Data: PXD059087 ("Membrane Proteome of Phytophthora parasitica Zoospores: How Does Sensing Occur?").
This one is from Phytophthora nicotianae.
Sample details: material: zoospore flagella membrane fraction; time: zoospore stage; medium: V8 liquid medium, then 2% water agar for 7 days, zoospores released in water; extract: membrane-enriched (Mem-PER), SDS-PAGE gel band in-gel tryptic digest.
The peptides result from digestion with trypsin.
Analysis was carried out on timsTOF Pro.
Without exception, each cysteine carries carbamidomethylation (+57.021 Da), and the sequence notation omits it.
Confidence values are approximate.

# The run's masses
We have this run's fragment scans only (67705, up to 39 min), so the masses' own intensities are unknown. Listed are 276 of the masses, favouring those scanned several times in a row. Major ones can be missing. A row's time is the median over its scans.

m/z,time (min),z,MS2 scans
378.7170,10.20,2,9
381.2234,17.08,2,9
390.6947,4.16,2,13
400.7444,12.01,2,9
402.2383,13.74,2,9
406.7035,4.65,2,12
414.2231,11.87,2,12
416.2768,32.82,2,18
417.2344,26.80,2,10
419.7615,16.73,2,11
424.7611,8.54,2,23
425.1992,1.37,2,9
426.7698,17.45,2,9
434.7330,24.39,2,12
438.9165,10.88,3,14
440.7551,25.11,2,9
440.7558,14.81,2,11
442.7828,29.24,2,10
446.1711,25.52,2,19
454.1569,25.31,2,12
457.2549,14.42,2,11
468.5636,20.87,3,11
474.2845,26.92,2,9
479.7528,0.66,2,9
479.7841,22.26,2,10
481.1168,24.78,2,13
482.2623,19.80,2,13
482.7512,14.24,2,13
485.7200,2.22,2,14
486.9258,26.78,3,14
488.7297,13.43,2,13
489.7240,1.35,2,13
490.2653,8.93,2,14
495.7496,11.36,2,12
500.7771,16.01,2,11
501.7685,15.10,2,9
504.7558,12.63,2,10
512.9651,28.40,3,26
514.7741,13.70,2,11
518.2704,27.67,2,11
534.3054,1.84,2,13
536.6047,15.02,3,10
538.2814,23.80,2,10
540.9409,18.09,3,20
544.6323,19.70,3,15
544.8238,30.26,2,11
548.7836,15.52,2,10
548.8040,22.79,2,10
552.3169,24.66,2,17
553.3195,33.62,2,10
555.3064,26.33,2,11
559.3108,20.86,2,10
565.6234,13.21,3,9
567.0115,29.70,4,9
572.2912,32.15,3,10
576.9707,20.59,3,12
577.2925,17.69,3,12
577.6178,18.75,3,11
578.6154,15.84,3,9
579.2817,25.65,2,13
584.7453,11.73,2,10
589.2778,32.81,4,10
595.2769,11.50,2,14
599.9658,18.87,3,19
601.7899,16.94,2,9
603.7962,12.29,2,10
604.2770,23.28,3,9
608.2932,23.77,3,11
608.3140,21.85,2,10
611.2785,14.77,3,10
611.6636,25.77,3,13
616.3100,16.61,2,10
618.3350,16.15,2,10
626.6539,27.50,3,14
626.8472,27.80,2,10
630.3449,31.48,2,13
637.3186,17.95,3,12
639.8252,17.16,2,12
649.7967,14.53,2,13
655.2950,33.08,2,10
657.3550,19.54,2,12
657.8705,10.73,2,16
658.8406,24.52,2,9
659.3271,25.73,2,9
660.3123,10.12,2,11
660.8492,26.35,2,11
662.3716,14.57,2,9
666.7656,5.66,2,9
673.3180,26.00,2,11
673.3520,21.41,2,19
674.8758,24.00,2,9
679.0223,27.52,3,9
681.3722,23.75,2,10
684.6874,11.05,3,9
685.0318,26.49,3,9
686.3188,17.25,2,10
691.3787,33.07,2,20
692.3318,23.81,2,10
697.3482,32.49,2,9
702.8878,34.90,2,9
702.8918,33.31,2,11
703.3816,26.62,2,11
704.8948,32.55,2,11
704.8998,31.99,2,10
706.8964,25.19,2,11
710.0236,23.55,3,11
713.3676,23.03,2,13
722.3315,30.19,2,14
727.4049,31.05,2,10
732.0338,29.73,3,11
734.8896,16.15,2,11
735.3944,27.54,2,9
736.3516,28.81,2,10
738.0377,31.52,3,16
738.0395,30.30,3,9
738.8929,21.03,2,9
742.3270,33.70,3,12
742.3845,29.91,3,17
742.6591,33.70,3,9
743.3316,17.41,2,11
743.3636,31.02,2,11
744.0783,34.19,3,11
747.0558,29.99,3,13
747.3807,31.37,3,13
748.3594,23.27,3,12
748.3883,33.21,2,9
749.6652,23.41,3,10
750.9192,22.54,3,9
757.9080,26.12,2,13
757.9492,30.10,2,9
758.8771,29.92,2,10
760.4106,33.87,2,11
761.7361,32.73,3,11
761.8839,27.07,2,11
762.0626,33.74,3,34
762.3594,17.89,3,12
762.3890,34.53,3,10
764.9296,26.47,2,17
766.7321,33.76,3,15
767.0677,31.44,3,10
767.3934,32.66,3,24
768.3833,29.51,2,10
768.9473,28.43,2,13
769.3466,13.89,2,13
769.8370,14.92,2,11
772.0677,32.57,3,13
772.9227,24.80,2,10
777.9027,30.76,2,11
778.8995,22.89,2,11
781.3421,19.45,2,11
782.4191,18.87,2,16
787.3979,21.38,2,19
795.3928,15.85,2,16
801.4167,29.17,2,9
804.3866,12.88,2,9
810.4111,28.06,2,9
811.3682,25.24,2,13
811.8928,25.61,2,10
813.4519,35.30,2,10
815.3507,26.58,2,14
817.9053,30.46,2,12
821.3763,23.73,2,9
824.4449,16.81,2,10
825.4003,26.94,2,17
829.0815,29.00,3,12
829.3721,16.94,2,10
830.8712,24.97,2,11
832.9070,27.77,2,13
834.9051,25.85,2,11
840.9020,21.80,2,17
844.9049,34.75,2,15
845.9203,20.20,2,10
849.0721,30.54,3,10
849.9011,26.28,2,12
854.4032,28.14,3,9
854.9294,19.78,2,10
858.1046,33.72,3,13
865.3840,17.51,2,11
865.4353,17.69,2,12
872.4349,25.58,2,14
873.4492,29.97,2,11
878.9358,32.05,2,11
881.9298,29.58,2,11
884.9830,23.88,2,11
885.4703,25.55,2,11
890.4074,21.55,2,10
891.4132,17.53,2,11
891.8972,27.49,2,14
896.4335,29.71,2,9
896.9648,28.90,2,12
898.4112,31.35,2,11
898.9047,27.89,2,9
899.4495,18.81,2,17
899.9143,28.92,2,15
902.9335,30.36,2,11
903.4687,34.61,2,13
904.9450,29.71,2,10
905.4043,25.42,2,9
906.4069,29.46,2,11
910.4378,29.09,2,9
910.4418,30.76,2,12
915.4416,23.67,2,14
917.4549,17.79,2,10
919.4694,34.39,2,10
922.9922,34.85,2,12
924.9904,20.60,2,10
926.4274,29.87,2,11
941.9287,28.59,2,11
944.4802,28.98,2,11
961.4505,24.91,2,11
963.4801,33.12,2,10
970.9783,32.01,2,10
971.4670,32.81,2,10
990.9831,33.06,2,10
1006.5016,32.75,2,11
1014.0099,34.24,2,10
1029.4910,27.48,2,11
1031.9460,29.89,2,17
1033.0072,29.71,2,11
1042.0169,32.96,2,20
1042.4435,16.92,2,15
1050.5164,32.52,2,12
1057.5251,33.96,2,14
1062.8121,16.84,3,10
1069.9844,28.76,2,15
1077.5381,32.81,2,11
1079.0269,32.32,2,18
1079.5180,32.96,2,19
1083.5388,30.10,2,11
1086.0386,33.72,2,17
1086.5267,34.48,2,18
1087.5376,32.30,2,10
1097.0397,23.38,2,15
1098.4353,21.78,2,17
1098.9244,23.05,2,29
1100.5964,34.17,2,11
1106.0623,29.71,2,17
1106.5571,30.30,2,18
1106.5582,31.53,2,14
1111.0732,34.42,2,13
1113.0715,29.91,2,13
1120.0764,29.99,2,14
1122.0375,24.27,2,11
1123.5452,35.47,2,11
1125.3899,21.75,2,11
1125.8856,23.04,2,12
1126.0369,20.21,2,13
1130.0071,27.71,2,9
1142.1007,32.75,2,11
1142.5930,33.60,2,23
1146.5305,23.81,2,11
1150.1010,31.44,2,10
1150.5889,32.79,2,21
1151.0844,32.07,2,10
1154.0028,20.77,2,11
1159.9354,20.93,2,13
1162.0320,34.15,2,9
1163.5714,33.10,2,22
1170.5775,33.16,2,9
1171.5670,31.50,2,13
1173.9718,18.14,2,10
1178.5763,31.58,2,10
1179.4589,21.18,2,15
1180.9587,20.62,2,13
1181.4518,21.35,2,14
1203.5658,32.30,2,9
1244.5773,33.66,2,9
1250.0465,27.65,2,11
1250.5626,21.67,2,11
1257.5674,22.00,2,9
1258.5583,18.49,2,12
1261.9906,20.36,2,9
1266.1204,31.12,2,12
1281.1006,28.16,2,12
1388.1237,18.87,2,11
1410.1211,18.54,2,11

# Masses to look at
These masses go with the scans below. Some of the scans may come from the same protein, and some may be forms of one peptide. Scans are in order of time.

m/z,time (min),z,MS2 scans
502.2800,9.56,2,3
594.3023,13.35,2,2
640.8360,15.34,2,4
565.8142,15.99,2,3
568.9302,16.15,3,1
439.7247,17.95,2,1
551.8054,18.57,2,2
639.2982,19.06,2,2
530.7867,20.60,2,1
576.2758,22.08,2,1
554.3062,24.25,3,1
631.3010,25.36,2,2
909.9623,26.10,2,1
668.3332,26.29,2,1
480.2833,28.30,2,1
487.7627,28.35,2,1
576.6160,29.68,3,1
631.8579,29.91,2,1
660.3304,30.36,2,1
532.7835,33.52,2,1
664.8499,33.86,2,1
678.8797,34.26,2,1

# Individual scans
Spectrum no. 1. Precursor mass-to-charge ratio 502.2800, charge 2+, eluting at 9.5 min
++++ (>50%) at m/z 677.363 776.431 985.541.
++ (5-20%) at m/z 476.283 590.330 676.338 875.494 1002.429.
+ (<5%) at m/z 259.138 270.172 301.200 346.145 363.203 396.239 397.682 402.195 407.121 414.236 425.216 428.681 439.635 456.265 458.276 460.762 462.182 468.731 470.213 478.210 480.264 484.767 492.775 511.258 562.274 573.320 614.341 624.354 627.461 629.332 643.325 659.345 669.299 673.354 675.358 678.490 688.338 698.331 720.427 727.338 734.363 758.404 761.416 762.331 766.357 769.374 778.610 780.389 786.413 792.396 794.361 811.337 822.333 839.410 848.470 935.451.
Identified fragments:
- y7, 776.431
- y6, 677.363
- y5, 590.330
- y8, 875.494
- y4, 476.283
- b5-NH3, 511.258
- y3, 363.203
- y6-H2O, 659.345
- b4, 414.236
- y2-NH3, 259.138
- y4-H2O, 458.276
Possible sequences:
1. QVVSNLSTR	high, 99%

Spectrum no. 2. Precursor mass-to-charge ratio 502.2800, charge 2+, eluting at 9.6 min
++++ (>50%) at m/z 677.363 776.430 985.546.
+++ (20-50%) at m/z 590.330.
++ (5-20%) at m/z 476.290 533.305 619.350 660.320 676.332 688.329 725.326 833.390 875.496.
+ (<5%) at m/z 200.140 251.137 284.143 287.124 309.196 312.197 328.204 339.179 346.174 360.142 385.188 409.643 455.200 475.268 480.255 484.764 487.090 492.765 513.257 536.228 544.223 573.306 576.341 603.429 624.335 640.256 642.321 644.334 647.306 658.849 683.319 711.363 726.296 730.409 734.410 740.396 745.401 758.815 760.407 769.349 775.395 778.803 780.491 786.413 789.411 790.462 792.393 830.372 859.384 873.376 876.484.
The same precursor as scan 1 and at about the same time. The peaks in common include that scan's y4, y5, y6, y7 and y8.
Identified fragments:
- y7, 776.430
- y6, 677.363
- y5, 590.330
- y4, 476.290
- y8, 875.496
- b7-NH3, 711.363
- y5-NH3, 573.306
- y6(2+), 339.179
- y3-NH3, 346.174
- b6-NH3, 624.335
- b3-H2O, 309.196
- a2, 200.140
Possible sequences:
1. QVVSNLSTR	high, 99%

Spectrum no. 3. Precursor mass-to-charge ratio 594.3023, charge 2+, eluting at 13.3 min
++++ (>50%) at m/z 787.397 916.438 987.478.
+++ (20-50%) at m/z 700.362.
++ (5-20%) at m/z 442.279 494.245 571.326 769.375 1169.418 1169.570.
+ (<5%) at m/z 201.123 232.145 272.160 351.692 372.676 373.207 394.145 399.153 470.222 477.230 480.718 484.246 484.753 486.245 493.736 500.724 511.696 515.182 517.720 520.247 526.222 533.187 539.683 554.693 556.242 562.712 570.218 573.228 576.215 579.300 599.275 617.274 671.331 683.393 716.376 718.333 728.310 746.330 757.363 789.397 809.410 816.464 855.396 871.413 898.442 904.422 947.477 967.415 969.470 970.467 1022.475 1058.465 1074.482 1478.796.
Identified fragments:
- y7, 787.397
- y9, 987.478
- y8, 916.438
- y6, 700.362
- y5, 571.326
- y4, 442.279
- y7-H2O, 769.375
- y9(2+), 494.245
- b3, 272.160
- b5-H2O, 470.222
- b7, 746.330
- y9-NH3, 970.467
- y2, 232.145
- y8-H2O, 898.442
- b6-H2O, 599.275
- y9-H2O, 969.470
- b2, 201.123
- b7-H2O, 728.310
- b6, 617.274
- a7, 718.333
Possible sequences:
1. SIAESEEPIGR	high, 99%

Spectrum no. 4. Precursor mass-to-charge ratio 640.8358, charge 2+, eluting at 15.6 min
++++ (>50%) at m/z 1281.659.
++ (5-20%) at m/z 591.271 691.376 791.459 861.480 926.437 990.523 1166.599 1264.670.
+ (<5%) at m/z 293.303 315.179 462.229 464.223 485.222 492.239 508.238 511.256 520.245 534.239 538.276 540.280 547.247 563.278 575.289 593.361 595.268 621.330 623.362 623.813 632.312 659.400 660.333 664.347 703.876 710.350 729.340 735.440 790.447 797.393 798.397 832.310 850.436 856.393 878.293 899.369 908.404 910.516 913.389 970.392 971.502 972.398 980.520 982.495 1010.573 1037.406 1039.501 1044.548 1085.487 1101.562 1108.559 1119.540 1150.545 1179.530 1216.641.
Identified fragments:
- y8, 926.437
- y5, 547.247
- y10-NH3, 1150.545
- y9, 1039.501
- y9-H2O(2+), 511.256
- y6, 660.333
- p-NH3(2+), 632.312
- y10-H2O(2+), 575.289
- y7, 797.393
- b5, 621.330
Possible sequences:
1. LQLEHLDGAER	fairly high, 90%
Likely interfering peptide: YQEAVTSLTNR [z=2] - y6 691.376, y7 790.447, y8 861.480, y9 990.523

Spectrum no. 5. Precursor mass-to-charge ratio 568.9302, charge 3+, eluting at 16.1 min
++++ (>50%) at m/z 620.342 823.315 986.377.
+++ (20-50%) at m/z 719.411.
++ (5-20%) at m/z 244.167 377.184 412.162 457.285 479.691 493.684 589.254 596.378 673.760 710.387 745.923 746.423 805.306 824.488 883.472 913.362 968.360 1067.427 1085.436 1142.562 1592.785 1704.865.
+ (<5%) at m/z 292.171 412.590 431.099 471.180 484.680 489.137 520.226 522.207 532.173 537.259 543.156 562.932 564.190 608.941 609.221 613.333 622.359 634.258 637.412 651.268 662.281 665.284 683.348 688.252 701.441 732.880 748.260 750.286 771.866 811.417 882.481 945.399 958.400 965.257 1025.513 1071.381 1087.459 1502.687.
Identified fragments:
- y5, 620.342
- b7, 823.315
- b8, 986.377
- y6, 719.411
- b8-H2O, 968.360
- b7-H2O, 805.306
- b9, 1085.436
- y2, 244.167
- b7(2+), 412.162
- b9-H2O, 1067.427
- y4, 457.285
- b8(2+), 493.684
- int. VYN, 377.184
- b5, 651.268
- b2, 292.171
- y7, 882.481
- p-H2O(3+), 562.932
- b8-H2O(2+), 484.680
Possible sequences:
1. YKDEDGDYVYNVPK	high, 99%
Likely interfering peptide: SKPIGIVEATPDTHIK [z=3] - b6 596.378, y5 613.333, y6 710.387, b8 824.488

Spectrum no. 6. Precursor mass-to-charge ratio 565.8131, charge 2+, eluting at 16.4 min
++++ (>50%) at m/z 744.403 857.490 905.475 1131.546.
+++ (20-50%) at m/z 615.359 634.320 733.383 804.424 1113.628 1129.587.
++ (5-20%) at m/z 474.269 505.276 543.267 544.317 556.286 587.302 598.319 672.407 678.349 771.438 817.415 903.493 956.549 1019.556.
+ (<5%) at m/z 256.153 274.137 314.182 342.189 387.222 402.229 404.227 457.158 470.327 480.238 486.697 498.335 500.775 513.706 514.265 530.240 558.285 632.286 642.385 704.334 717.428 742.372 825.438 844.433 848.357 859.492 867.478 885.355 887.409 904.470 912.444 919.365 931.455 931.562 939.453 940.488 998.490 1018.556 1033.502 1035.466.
Identified fragments:
- y6, 744.403
- y7, 857.490
- y5, 615.359
- y8, 956.549
- y4, 544.317
- b6, 587.302
- y5-NH3, 598.319
- b4, 387.222
- b3, 274.137
Possible sequences:
1. SSVLEAQQLR	high, 99%

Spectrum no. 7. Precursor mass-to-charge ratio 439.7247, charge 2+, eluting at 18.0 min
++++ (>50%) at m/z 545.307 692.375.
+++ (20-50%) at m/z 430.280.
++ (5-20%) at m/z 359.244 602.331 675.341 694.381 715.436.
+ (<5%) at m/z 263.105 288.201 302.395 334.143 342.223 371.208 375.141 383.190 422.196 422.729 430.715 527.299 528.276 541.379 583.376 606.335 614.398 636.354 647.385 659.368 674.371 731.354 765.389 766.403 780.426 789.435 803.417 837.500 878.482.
Identified fragments:
- y6, 692.375
- y5, 545.307
- y4, 430.280
- y3, 359.244
- y6-NH3, 675.341
- p-H2O(2+), 430.715
- b3, 334.143
- y6-H2O, 674.371
- y2, 288.201
- y5-H2O, 527.299
- int. FD, 263.105
- y7-H2O, 803.417
- y5-NH3, 528.276
Possible sequences:
1. GEFDAALR	high, 99%

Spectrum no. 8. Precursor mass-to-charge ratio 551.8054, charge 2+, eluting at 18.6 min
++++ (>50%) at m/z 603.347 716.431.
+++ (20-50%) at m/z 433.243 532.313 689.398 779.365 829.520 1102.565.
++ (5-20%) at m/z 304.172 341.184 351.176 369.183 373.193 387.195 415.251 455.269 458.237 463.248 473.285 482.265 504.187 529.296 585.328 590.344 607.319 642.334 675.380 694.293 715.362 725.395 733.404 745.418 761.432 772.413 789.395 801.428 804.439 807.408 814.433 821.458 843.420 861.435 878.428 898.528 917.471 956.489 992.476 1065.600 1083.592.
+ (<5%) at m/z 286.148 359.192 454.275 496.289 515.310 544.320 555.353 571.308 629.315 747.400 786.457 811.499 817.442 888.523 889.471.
Identified fragments:
- y6, 603.347
- y7, 716.431
- y5, 532.313
- y8, 829.520
- y4, 433.243
- b10, 956.489
- b4, 387.195
- y6-H2O, 585.328
- b5-H2O, 482.265
- b4-H2O, 369.183
- y9-H2O, 898.528
- b6, 571.308
- y3-NH3, 359.192
- y8-H2O, 811.499
Possible sequences:
1. EGSLLAVGTQK	fairly high, 85%

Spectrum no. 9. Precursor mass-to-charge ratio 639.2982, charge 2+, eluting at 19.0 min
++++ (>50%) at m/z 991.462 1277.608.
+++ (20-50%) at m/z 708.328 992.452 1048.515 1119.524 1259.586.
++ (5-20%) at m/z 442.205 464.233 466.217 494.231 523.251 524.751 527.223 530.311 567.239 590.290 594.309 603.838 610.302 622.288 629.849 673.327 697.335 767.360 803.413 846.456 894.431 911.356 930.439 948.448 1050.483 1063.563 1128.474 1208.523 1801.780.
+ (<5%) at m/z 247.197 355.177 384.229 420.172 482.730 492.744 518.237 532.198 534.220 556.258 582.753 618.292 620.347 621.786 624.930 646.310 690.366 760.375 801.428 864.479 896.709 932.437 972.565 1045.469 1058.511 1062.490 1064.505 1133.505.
Identified fragments:
- y8, 991.462
- y10, 1119.524
- y6, 708.328
- y9(2+), 524.751
- y4, 494.231
- y9-CH4SO(2+), 492.744
Possible sequences:
1. ASAGPWDVEM[+15.9949]AK	fairly high, 90%

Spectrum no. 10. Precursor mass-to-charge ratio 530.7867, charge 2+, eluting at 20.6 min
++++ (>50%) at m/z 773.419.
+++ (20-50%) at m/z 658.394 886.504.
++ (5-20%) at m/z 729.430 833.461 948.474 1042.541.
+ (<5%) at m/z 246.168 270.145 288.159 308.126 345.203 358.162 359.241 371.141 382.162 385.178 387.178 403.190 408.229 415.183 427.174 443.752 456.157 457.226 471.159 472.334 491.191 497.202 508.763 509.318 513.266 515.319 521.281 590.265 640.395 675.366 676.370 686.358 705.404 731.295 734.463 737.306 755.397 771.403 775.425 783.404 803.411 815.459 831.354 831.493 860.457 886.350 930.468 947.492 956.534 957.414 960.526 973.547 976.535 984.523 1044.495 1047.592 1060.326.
Identified fragments:
- y7, 773.419
- y6, 658.394
- y8, 886.504
- b4, 403.190
- y9, 973.547
- y7-H2O, 755.397
- int. IDEG, 415.183
- b3-H2O, 270.145
- y3, 359.241
- y8(2+), 443.752
- y4, 472.334
- b3, 288.159
- b4-H2O, 385.178
- int. IDE, 358.162
Possible sequences:
1. SSIDEGLIAR	high, 99%

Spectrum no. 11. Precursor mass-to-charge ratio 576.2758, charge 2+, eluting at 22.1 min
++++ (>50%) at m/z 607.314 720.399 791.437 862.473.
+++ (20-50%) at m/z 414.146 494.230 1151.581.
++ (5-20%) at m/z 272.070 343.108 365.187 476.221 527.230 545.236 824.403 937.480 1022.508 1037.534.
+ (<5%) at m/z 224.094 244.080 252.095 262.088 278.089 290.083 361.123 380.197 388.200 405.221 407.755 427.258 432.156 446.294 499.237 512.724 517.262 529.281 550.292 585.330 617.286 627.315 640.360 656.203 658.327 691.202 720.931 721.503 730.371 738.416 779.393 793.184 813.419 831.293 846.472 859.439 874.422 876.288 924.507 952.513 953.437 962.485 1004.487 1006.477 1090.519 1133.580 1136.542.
Identified fragments:
- y8, 862.473
- y5, 607.314
- y7, 791.437
- y6, 720.399
- b4-H2O, 414.146
- y4, 494.230
- b3-H2O, 343.108
- b5-H2O, 527.230
- y9, 1022.508
- y3, 365.187
- b5, 545.236
- b2-H2O, 272.070
- y4-H2O, 476.221
- y9-H2O, 1004.487
- b3, 361.123
- a2, 262.088
- b2, 290.083
- b4, 432.156
- b6, 658.327
- int. AILE, 427.258
Possible sequences:
1. ECAAILESMK	high, 99%

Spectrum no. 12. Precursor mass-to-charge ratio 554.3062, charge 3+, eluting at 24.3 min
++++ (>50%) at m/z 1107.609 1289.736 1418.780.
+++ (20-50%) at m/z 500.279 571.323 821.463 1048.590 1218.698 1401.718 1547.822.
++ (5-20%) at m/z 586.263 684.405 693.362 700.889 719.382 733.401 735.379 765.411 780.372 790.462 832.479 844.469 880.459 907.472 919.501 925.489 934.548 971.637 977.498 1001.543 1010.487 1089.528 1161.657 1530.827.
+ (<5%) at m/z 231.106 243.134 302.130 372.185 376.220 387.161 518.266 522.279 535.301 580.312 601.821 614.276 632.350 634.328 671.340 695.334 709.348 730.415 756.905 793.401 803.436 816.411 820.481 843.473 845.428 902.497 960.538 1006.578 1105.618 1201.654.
Identified fragments:
- y14, 1418.780
- y13, 1289.736
- y15, 1547.822
- y12, 1218.698
- y10, 1048.590
- y5, 500.279
- y8, 821.463
- y6, 571.323
- y14-H2O(2+), 700.889
- y7, 684.405
- y15-H2O(2+), 765.411
- y9, 934.548
- b9, 977.498
- b2, 243.134
- b7-H2O, 709.348
Possible sequences:
1. LEEAGINLHIAPNAAK	high, 99%

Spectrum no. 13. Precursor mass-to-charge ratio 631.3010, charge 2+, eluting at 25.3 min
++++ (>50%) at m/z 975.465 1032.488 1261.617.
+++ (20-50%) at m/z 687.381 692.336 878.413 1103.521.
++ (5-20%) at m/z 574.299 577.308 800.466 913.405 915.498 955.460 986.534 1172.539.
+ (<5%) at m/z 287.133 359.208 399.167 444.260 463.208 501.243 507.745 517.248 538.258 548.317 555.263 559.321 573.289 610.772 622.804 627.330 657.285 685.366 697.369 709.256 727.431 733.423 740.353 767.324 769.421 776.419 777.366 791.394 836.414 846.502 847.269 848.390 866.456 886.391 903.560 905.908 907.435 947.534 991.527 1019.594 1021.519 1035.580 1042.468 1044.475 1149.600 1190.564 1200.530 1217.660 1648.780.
Against scan 9, the neutral mass is about 15.99 Da lighter. Shifted by that mass: scan 9's y6 to 692.336, y8 to 975.465, y10 to 1103.521.
Identified fragments:
- y8, 975.465
- y9, 1032.488
- y10, 1103.521
- y7, 878.413
- y6, 692.336
- y11-H2O, 1172.539
- y5, 577.308
- b9, 913.405
- y11, 1190.564
- int. PWD, 399.167
- b4, 287.133
- y9-H2O(2+), 507.745
Possible sequences:
1. ASAGPWDVEMAK	high, 99%

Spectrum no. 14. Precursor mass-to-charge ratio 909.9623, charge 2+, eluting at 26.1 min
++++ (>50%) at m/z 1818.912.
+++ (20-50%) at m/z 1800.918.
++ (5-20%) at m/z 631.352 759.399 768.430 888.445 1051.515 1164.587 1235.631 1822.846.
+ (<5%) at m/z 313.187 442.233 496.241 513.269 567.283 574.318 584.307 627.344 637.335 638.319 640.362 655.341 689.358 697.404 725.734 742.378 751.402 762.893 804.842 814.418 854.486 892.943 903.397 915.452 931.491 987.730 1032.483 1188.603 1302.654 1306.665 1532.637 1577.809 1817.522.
Identified fragments:
- y9, 1051.515
- y6, 631.352
- y8, 888.445
- b8, 768.430
- y11, 1235.631
- y7, 759.399
- y10, 1164.587
- b9, 931.491
- b7, 655.341
- b6, 584.307
- b7-NH3, 638.319
- y12, 1306.665
- b5, 513.269
- b8-NH3, 751.402
- b4, 442.233
- b6-NH3, 567.283
- y15, 1577.809
- y7-NH3, 742.378
- b5-NH3, 496.241
- b13, 1302.654
- b3, 313.187
- b11, 1188.603
- y13(2+), 689.358
- y5, 574.318
- b7-H2O, 637.335
Possible sequences:
1. QIAEAAALYEQGGQIEK	high, 99%

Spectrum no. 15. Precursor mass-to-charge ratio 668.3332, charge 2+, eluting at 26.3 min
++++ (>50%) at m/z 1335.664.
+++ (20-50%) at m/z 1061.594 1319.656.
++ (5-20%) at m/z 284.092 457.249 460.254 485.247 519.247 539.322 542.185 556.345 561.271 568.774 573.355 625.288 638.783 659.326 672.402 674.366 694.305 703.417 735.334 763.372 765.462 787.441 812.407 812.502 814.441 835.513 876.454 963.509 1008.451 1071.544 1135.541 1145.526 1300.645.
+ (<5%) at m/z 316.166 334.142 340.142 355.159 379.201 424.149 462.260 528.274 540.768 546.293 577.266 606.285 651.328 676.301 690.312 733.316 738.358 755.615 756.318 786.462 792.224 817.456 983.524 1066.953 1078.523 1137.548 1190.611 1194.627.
Identified fragments:
- p, 1335.664
- y11-CH4SO, 1071.544
- y11, 1135.541
- y6, 672.402
- y9, 963.509
- y8, 876.454
- p-H2O(2+), 659.326
- y4, 460.254
- b4-H2O, 355.159
- y10, 1078.523
Possible sequences:
1. SLGDSGM[+15.9949]VLGLDR	fairly high, 90%

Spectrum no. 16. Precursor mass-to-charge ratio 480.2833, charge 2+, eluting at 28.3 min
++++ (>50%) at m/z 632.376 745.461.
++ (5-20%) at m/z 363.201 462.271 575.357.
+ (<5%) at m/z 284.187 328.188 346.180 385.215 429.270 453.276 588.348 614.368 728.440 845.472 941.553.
Identified fragments:
- y6, 632.376
- y7, 745.461
- y5, 575.357
- y4, 462.271
- y3, 363.201
- y6-H2O, 614.368
- b4, 385.215
- y7-NH3, 728.440
- y3-NH3, 346.180
- b3, 328.188
Possible sequences:
1. DVIGLVTSR	high, 99%

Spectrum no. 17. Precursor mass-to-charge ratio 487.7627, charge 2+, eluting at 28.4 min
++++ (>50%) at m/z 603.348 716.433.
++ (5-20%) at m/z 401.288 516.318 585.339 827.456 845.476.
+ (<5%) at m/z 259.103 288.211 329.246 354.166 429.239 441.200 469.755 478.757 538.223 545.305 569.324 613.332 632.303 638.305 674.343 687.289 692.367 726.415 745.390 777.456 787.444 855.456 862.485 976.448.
Identified fragments:
- y5, 603.348
- y6, 716.433
- y4, 516.318
- y3, 401.288
- y5-H2O, 585.339
- y7, 845.476
- b3-H2O, 354.166
- int. ISDL, 429.239
- p-H2O(2+), 478.757
- b4-H2O, 441.200
Possible sequences:
1. EEISDLLR	high, 99%

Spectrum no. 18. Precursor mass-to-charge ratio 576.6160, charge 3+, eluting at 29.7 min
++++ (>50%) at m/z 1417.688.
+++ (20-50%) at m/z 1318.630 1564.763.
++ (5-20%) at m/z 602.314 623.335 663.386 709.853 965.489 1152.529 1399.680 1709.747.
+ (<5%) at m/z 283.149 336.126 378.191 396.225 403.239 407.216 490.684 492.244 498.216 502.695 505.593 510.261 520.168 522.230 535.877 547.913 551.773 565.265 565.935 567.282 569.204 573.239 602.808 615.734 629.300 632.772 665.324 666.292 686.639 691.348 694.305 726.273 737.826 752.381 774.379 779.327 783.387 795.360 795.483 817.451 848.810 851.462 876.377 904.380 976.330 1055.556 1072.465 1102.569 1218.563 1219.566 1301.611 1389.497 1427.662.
Identified fragments:
- y12, 1417.688
- y13, 1564.763
- y11, 1318.630
- y10(2+), 602.314
- y12-H2O, 1399.680
- y8, 965.489
- y5, 623.335
- y9(2+), 551.773
- y6, 752.381
- a2, 283.149
- y4, 510.261
- y13-NH3(2+), 774.379
- y7, 851.462
- y11-NH3, 1301.611
- b10+i, 1219.566
- y9, 1102.569
- b10, 1218.563
- y4-H2O, 492.244
Possible sequences:
1. YFVDTHNVEIFDTK	high, 99%

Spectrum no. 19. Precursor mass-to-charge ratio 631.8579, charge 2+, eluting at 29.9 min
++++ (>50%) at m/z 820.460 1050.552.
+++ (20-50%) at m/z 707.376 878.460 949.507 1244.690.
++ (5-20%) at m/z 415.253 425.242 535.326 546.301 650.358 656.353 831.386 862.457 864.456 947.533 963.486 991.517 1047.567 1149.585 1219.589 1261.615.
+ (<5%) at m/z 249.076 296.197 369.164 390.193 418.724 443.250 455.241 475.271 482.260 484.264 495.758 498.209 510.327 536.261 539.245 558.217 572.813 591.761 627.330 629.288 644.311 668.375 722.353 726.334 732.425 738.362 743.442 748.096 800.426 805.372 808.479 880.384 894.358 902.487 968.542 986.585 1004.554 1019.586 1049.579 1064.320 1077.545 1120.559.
Identified fragments:
- y10, 1050.552
- y8, 820.460
- y7, 707.376
- y9, 949.507
- b4-H2O, 425.242
- y6, 650.358
- y5, 535.326
- b4, 443.250
- b3-H2O, 296.197
Possible sequences:
1. LVTEIGDAAVFK	high, 98%

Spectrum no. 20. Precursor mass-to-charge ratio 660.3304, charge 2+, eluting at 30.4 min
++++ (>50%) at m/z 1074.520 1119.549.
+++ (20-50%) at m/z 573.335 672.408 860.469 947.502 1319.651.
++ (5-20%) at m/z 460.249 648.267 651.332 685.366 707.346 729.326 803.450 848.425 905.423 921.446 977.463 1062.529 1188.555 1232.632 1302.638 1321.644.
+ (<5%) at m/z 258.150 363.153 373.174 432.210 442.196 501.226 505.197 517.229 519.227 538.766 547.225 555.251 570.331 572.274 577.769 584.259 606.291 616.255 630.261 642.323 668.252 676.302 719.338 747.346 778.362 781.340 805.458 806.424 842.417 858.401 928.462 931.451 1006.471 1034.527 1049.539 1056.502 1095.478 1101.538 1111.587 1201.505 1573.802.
Compared with scan 15, this peptide measures about 16.01 Da lighter. Shared peaks include scan 15's y4 and y6. Shifted by that mass: that scan's y9 to 947.502, y10 to 1062.529, y11 to 1119.549.
Identified fragments:
- y11, 1119.549
- y6, 672.408
- y8, 860.469
- y5, 573.335
- y9, 947.502
- y4, 460.249
- y10, 1062.529
- y7, 803.450
- p-H2O(2+), 651.332
- b8-H2O, 729.326
- b7, 648.267
- y12, 1232.632
- b4, 373.174
- b8, 747.346
- b7-H2O, 630.261
- y11-H2O, 1101.538
- a8, 719.338
- b6, 517.229
- b3, 258.150
- b9-H2O, 842.417
- b5-H2O, 442.196
Possible sequences:
1. SLGDSGMVLGLDR	fairly high, 90%
Likely interfering peptide: MNPEYDYLFK [z=2] - y4 570.331, y6 848.425, y7 977.463, y8 1074.520, y9 1188.555

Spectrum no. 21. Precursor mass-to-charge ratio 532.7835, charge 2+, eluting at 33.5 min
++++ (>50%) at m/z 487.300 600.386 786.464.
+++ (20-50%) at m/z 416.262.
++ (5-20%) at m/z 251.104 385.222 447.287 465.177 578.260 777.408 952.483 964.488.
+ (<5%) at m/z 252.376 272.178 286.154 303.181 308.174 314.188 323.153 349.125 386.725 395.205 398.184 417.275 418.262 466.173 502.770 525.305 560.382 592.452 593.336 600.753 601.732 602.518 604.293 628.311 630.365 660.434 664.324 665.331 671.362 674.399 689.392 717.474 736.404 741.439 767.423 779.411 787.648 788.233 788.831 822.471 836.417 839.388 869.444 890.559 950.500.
Identified fragments:
- y6, 600.386
- y5, 487.300
- y7, 786.464
- y4, 416.262
- b3, 465.177
- a2, 251.104
- b4, 578.260
- y7-NH3(2+), 385.222
- y3, 303.181
- y3-NH3, 286.154
Possible sequences:
1. DYWLALAGR	high, 99%

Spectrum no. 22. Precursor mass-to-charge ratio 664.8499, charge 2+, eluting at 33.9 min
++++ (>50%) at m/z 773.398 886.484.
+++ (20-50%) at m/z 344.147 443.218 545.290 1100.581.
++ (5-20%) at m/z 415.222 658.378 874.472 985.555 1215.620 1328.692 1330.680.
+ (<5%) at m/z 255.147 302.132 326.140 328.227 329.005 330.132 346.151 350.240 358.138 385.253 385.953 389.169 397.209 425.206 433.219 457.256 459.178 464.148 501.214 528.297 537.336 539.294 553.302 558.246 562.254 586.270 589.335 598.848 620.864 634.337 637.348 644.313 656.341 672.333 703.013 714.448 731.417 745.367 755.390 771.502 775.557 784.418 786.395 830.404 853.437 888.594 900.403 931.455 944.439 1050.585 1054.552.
Identified fragments:
- y6, 773.398
- y7, 886.484
- y9, 1100.581
- b4, 443.218
- y4, 545.290
- b3, 344.147
- y8, 985.555
- y5, 658.378
- a4, 415.222
- y10, 1215.620
- p, 1328.692
- b7, 784.418
- y2-NH3, 255.147
- int. DDV, 330.132
- b3-H2O, 326.140
- b4-H2O, 425.206
- b8, 944.439
- p-NH3(2+), 656.341
- y6-H2O, 755.390
- y3, 385.253
Possible sequences:
1. LDDVIDLCIPR	high, 99%

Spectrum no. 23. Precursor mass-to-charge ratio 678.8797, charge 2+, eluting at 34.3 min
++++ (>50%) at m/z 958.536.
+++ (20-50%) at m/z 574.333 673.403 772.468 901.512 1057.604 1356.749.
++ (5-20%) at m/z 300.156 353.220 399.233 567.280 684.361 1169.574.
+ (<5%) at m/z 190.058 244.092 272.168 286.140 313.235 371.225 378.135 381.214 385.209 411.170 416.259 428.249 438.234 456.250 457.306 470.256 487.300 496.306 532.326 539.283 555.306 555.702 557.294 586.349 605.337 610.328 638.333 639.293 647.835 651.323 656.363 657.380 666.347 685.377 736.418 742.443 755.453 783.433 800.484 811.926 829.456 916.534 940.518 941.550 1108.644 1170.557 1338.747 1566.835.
Identified fragments:
- y9, 958.536
- y6, 673.403
- y7, 772.468
- y5, 574.333
- y8, 901.512
- y10, 1057.604
- p, 1356.749
- b3, 300.156
- y3-NH3, 399.233
- b6-H2O, 567.280
- b7, 684.361
- y3, 416.259
- y7-NH3, 755.453
- y4, 487.300
- b5-H2O, 438.234
- b7-H2O, 666.347
- b4-H2O, 381.214
- int. VGE, 286.140
- b8, 783.433
- a5, 428.249
- b5, 456.250
- y9-H2O, 940.518
- int. VGEV, 385.209
- a7, 656.363
Possible sequences:
1. EGLVGEVVSAIQR	high, 99%

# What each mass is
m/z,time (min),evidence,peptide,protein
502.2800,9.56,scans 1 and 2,QVVSNLSTR,Nucleoside diphosphate kinase 7 (W2IKW7)
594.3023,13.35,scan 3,SIAESEEPIGR,Delta-1-pyrroline-5-carboxylate synthase (A0A0W8DDW6)
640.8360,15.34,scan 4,LQLEHLDGAER,Anaphase-promoting complex subunit 4 WD40 domain-containing protein (W2N5J4)
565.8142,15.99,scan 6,SSVLEAQQLR,Nucleoside diphosphate kinase 7 (W2IKW7)
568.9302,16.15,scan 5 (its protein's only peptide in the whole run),YKDEDGDYVYNVPK,Transmembrane protein 198 (A0A0W8CIK9) (rests on one peptide)
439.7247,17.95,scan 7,GEFDAALR,Anaphase-promoting complex subunit 4 WD40 domain-containing protein (W2N5J4)
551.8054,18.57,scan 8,EGSLLAVGTQK,Anaphase-promoting complex subunit 4 WD40 domain-containing protein (W2N5J4)
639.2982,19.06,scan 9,ASAGPWDVEM[+15.9949]AK,Nucleoside diphosphate kinase 7 (W2IKW7)
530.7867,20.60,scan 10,SSIDEGLIAR,Delta-1-pyrroline-5-carboxylate synthase (A0A0W8DDW6)
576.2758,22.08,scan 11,ECAAILESMK,Anaphase-promoting complex subunit 4 WD40 domain-containing protein (W2N5J4)
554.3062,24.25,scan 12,LEEAGINLHIAPNAAK,Delta-1-pyrroline-5-carboxylate synthase (A0A0W8DDW6)
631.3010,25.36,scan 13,ASAGPWDVEMAK,Nucleoside diphosphate kinase 7 (W2IKW7)
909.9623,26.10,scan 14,QIAEAAALYEQGGQIEK,Anaphase-promoting complex subunit 4 WD40 domain-containing protein (W2N5J4)
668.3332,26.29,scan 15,SLGDSGM[+15.9949]VLGLDR,Anaphase-promoting complex subunit 4 WD40 domain-containing protein (W2N5J4)
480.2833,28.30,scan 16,DVIGLVTSR,Delta-1-pyrroline-5-carboxylate synthase (A0A0W8DDW6)
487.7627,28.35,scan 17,EEISDLLR,Delta-1-pyrroline-5-carboxylate synthase (A0A0W8DDW6)
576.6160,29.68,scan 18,YFVDTHNVEIFDTK,Nucleoside diphosphate kinase 7 (W2IKW7)
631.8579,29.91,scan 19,LVTEIGDAAVFK,Anaphase-promoting complex subunit 4 WD40 domain-containing protein (W2N5J4)
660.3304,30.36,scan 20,SLGDSGMVLGLDR,Anaphase-promoting complex subunit 4 WD40 domain-containing protein (W2N5J4)
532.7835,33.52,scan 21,DYWLALAGR,Anaphase-promoting complex subunit 4 WD40 domain-containing protein (W2N5J4)
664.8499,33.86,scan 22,LDDVIDLCIPR,Delta-1-pyrroline-5-carboxylate synthase (A0A0W8DDW6)
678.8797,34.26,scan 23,EGLVGEVVSAIQR,Nucleoside diphosphate kinase 7 (W2IKW7)

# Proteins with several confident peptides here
- Scans 1, 2, 6, 9, 13, 18 and 23: 5 peptides of Nucleoside diphosphate kinase 7 (AM587_10002460, W2IKW7). These scans cover residues 30-43, 177-185, 197-206, 235-247 and 311-322 of its 369 residues.
- Scans 3, 10, 12, 16, 17 and 22: 6 peptides of Delta-1-pyrroline-5-carboxylate synthase (AM587_10009653, A0A0W8DDW6). These scans cover residues 361-370, 387-397, 479-506 and 584-599 of its 757 residues.
- Scans 4, 7, 8, 11, 14, 15, 19, 20 and 21: 8 peptides of Anaphase-promoting complex subunit 4 WD40 domain-containing protein (L914_10843, W2N5J4). These scans cover residues 108-118, 721-729, 745-757, 834-841, 894-932 and 991-1001 of its 1421 residues.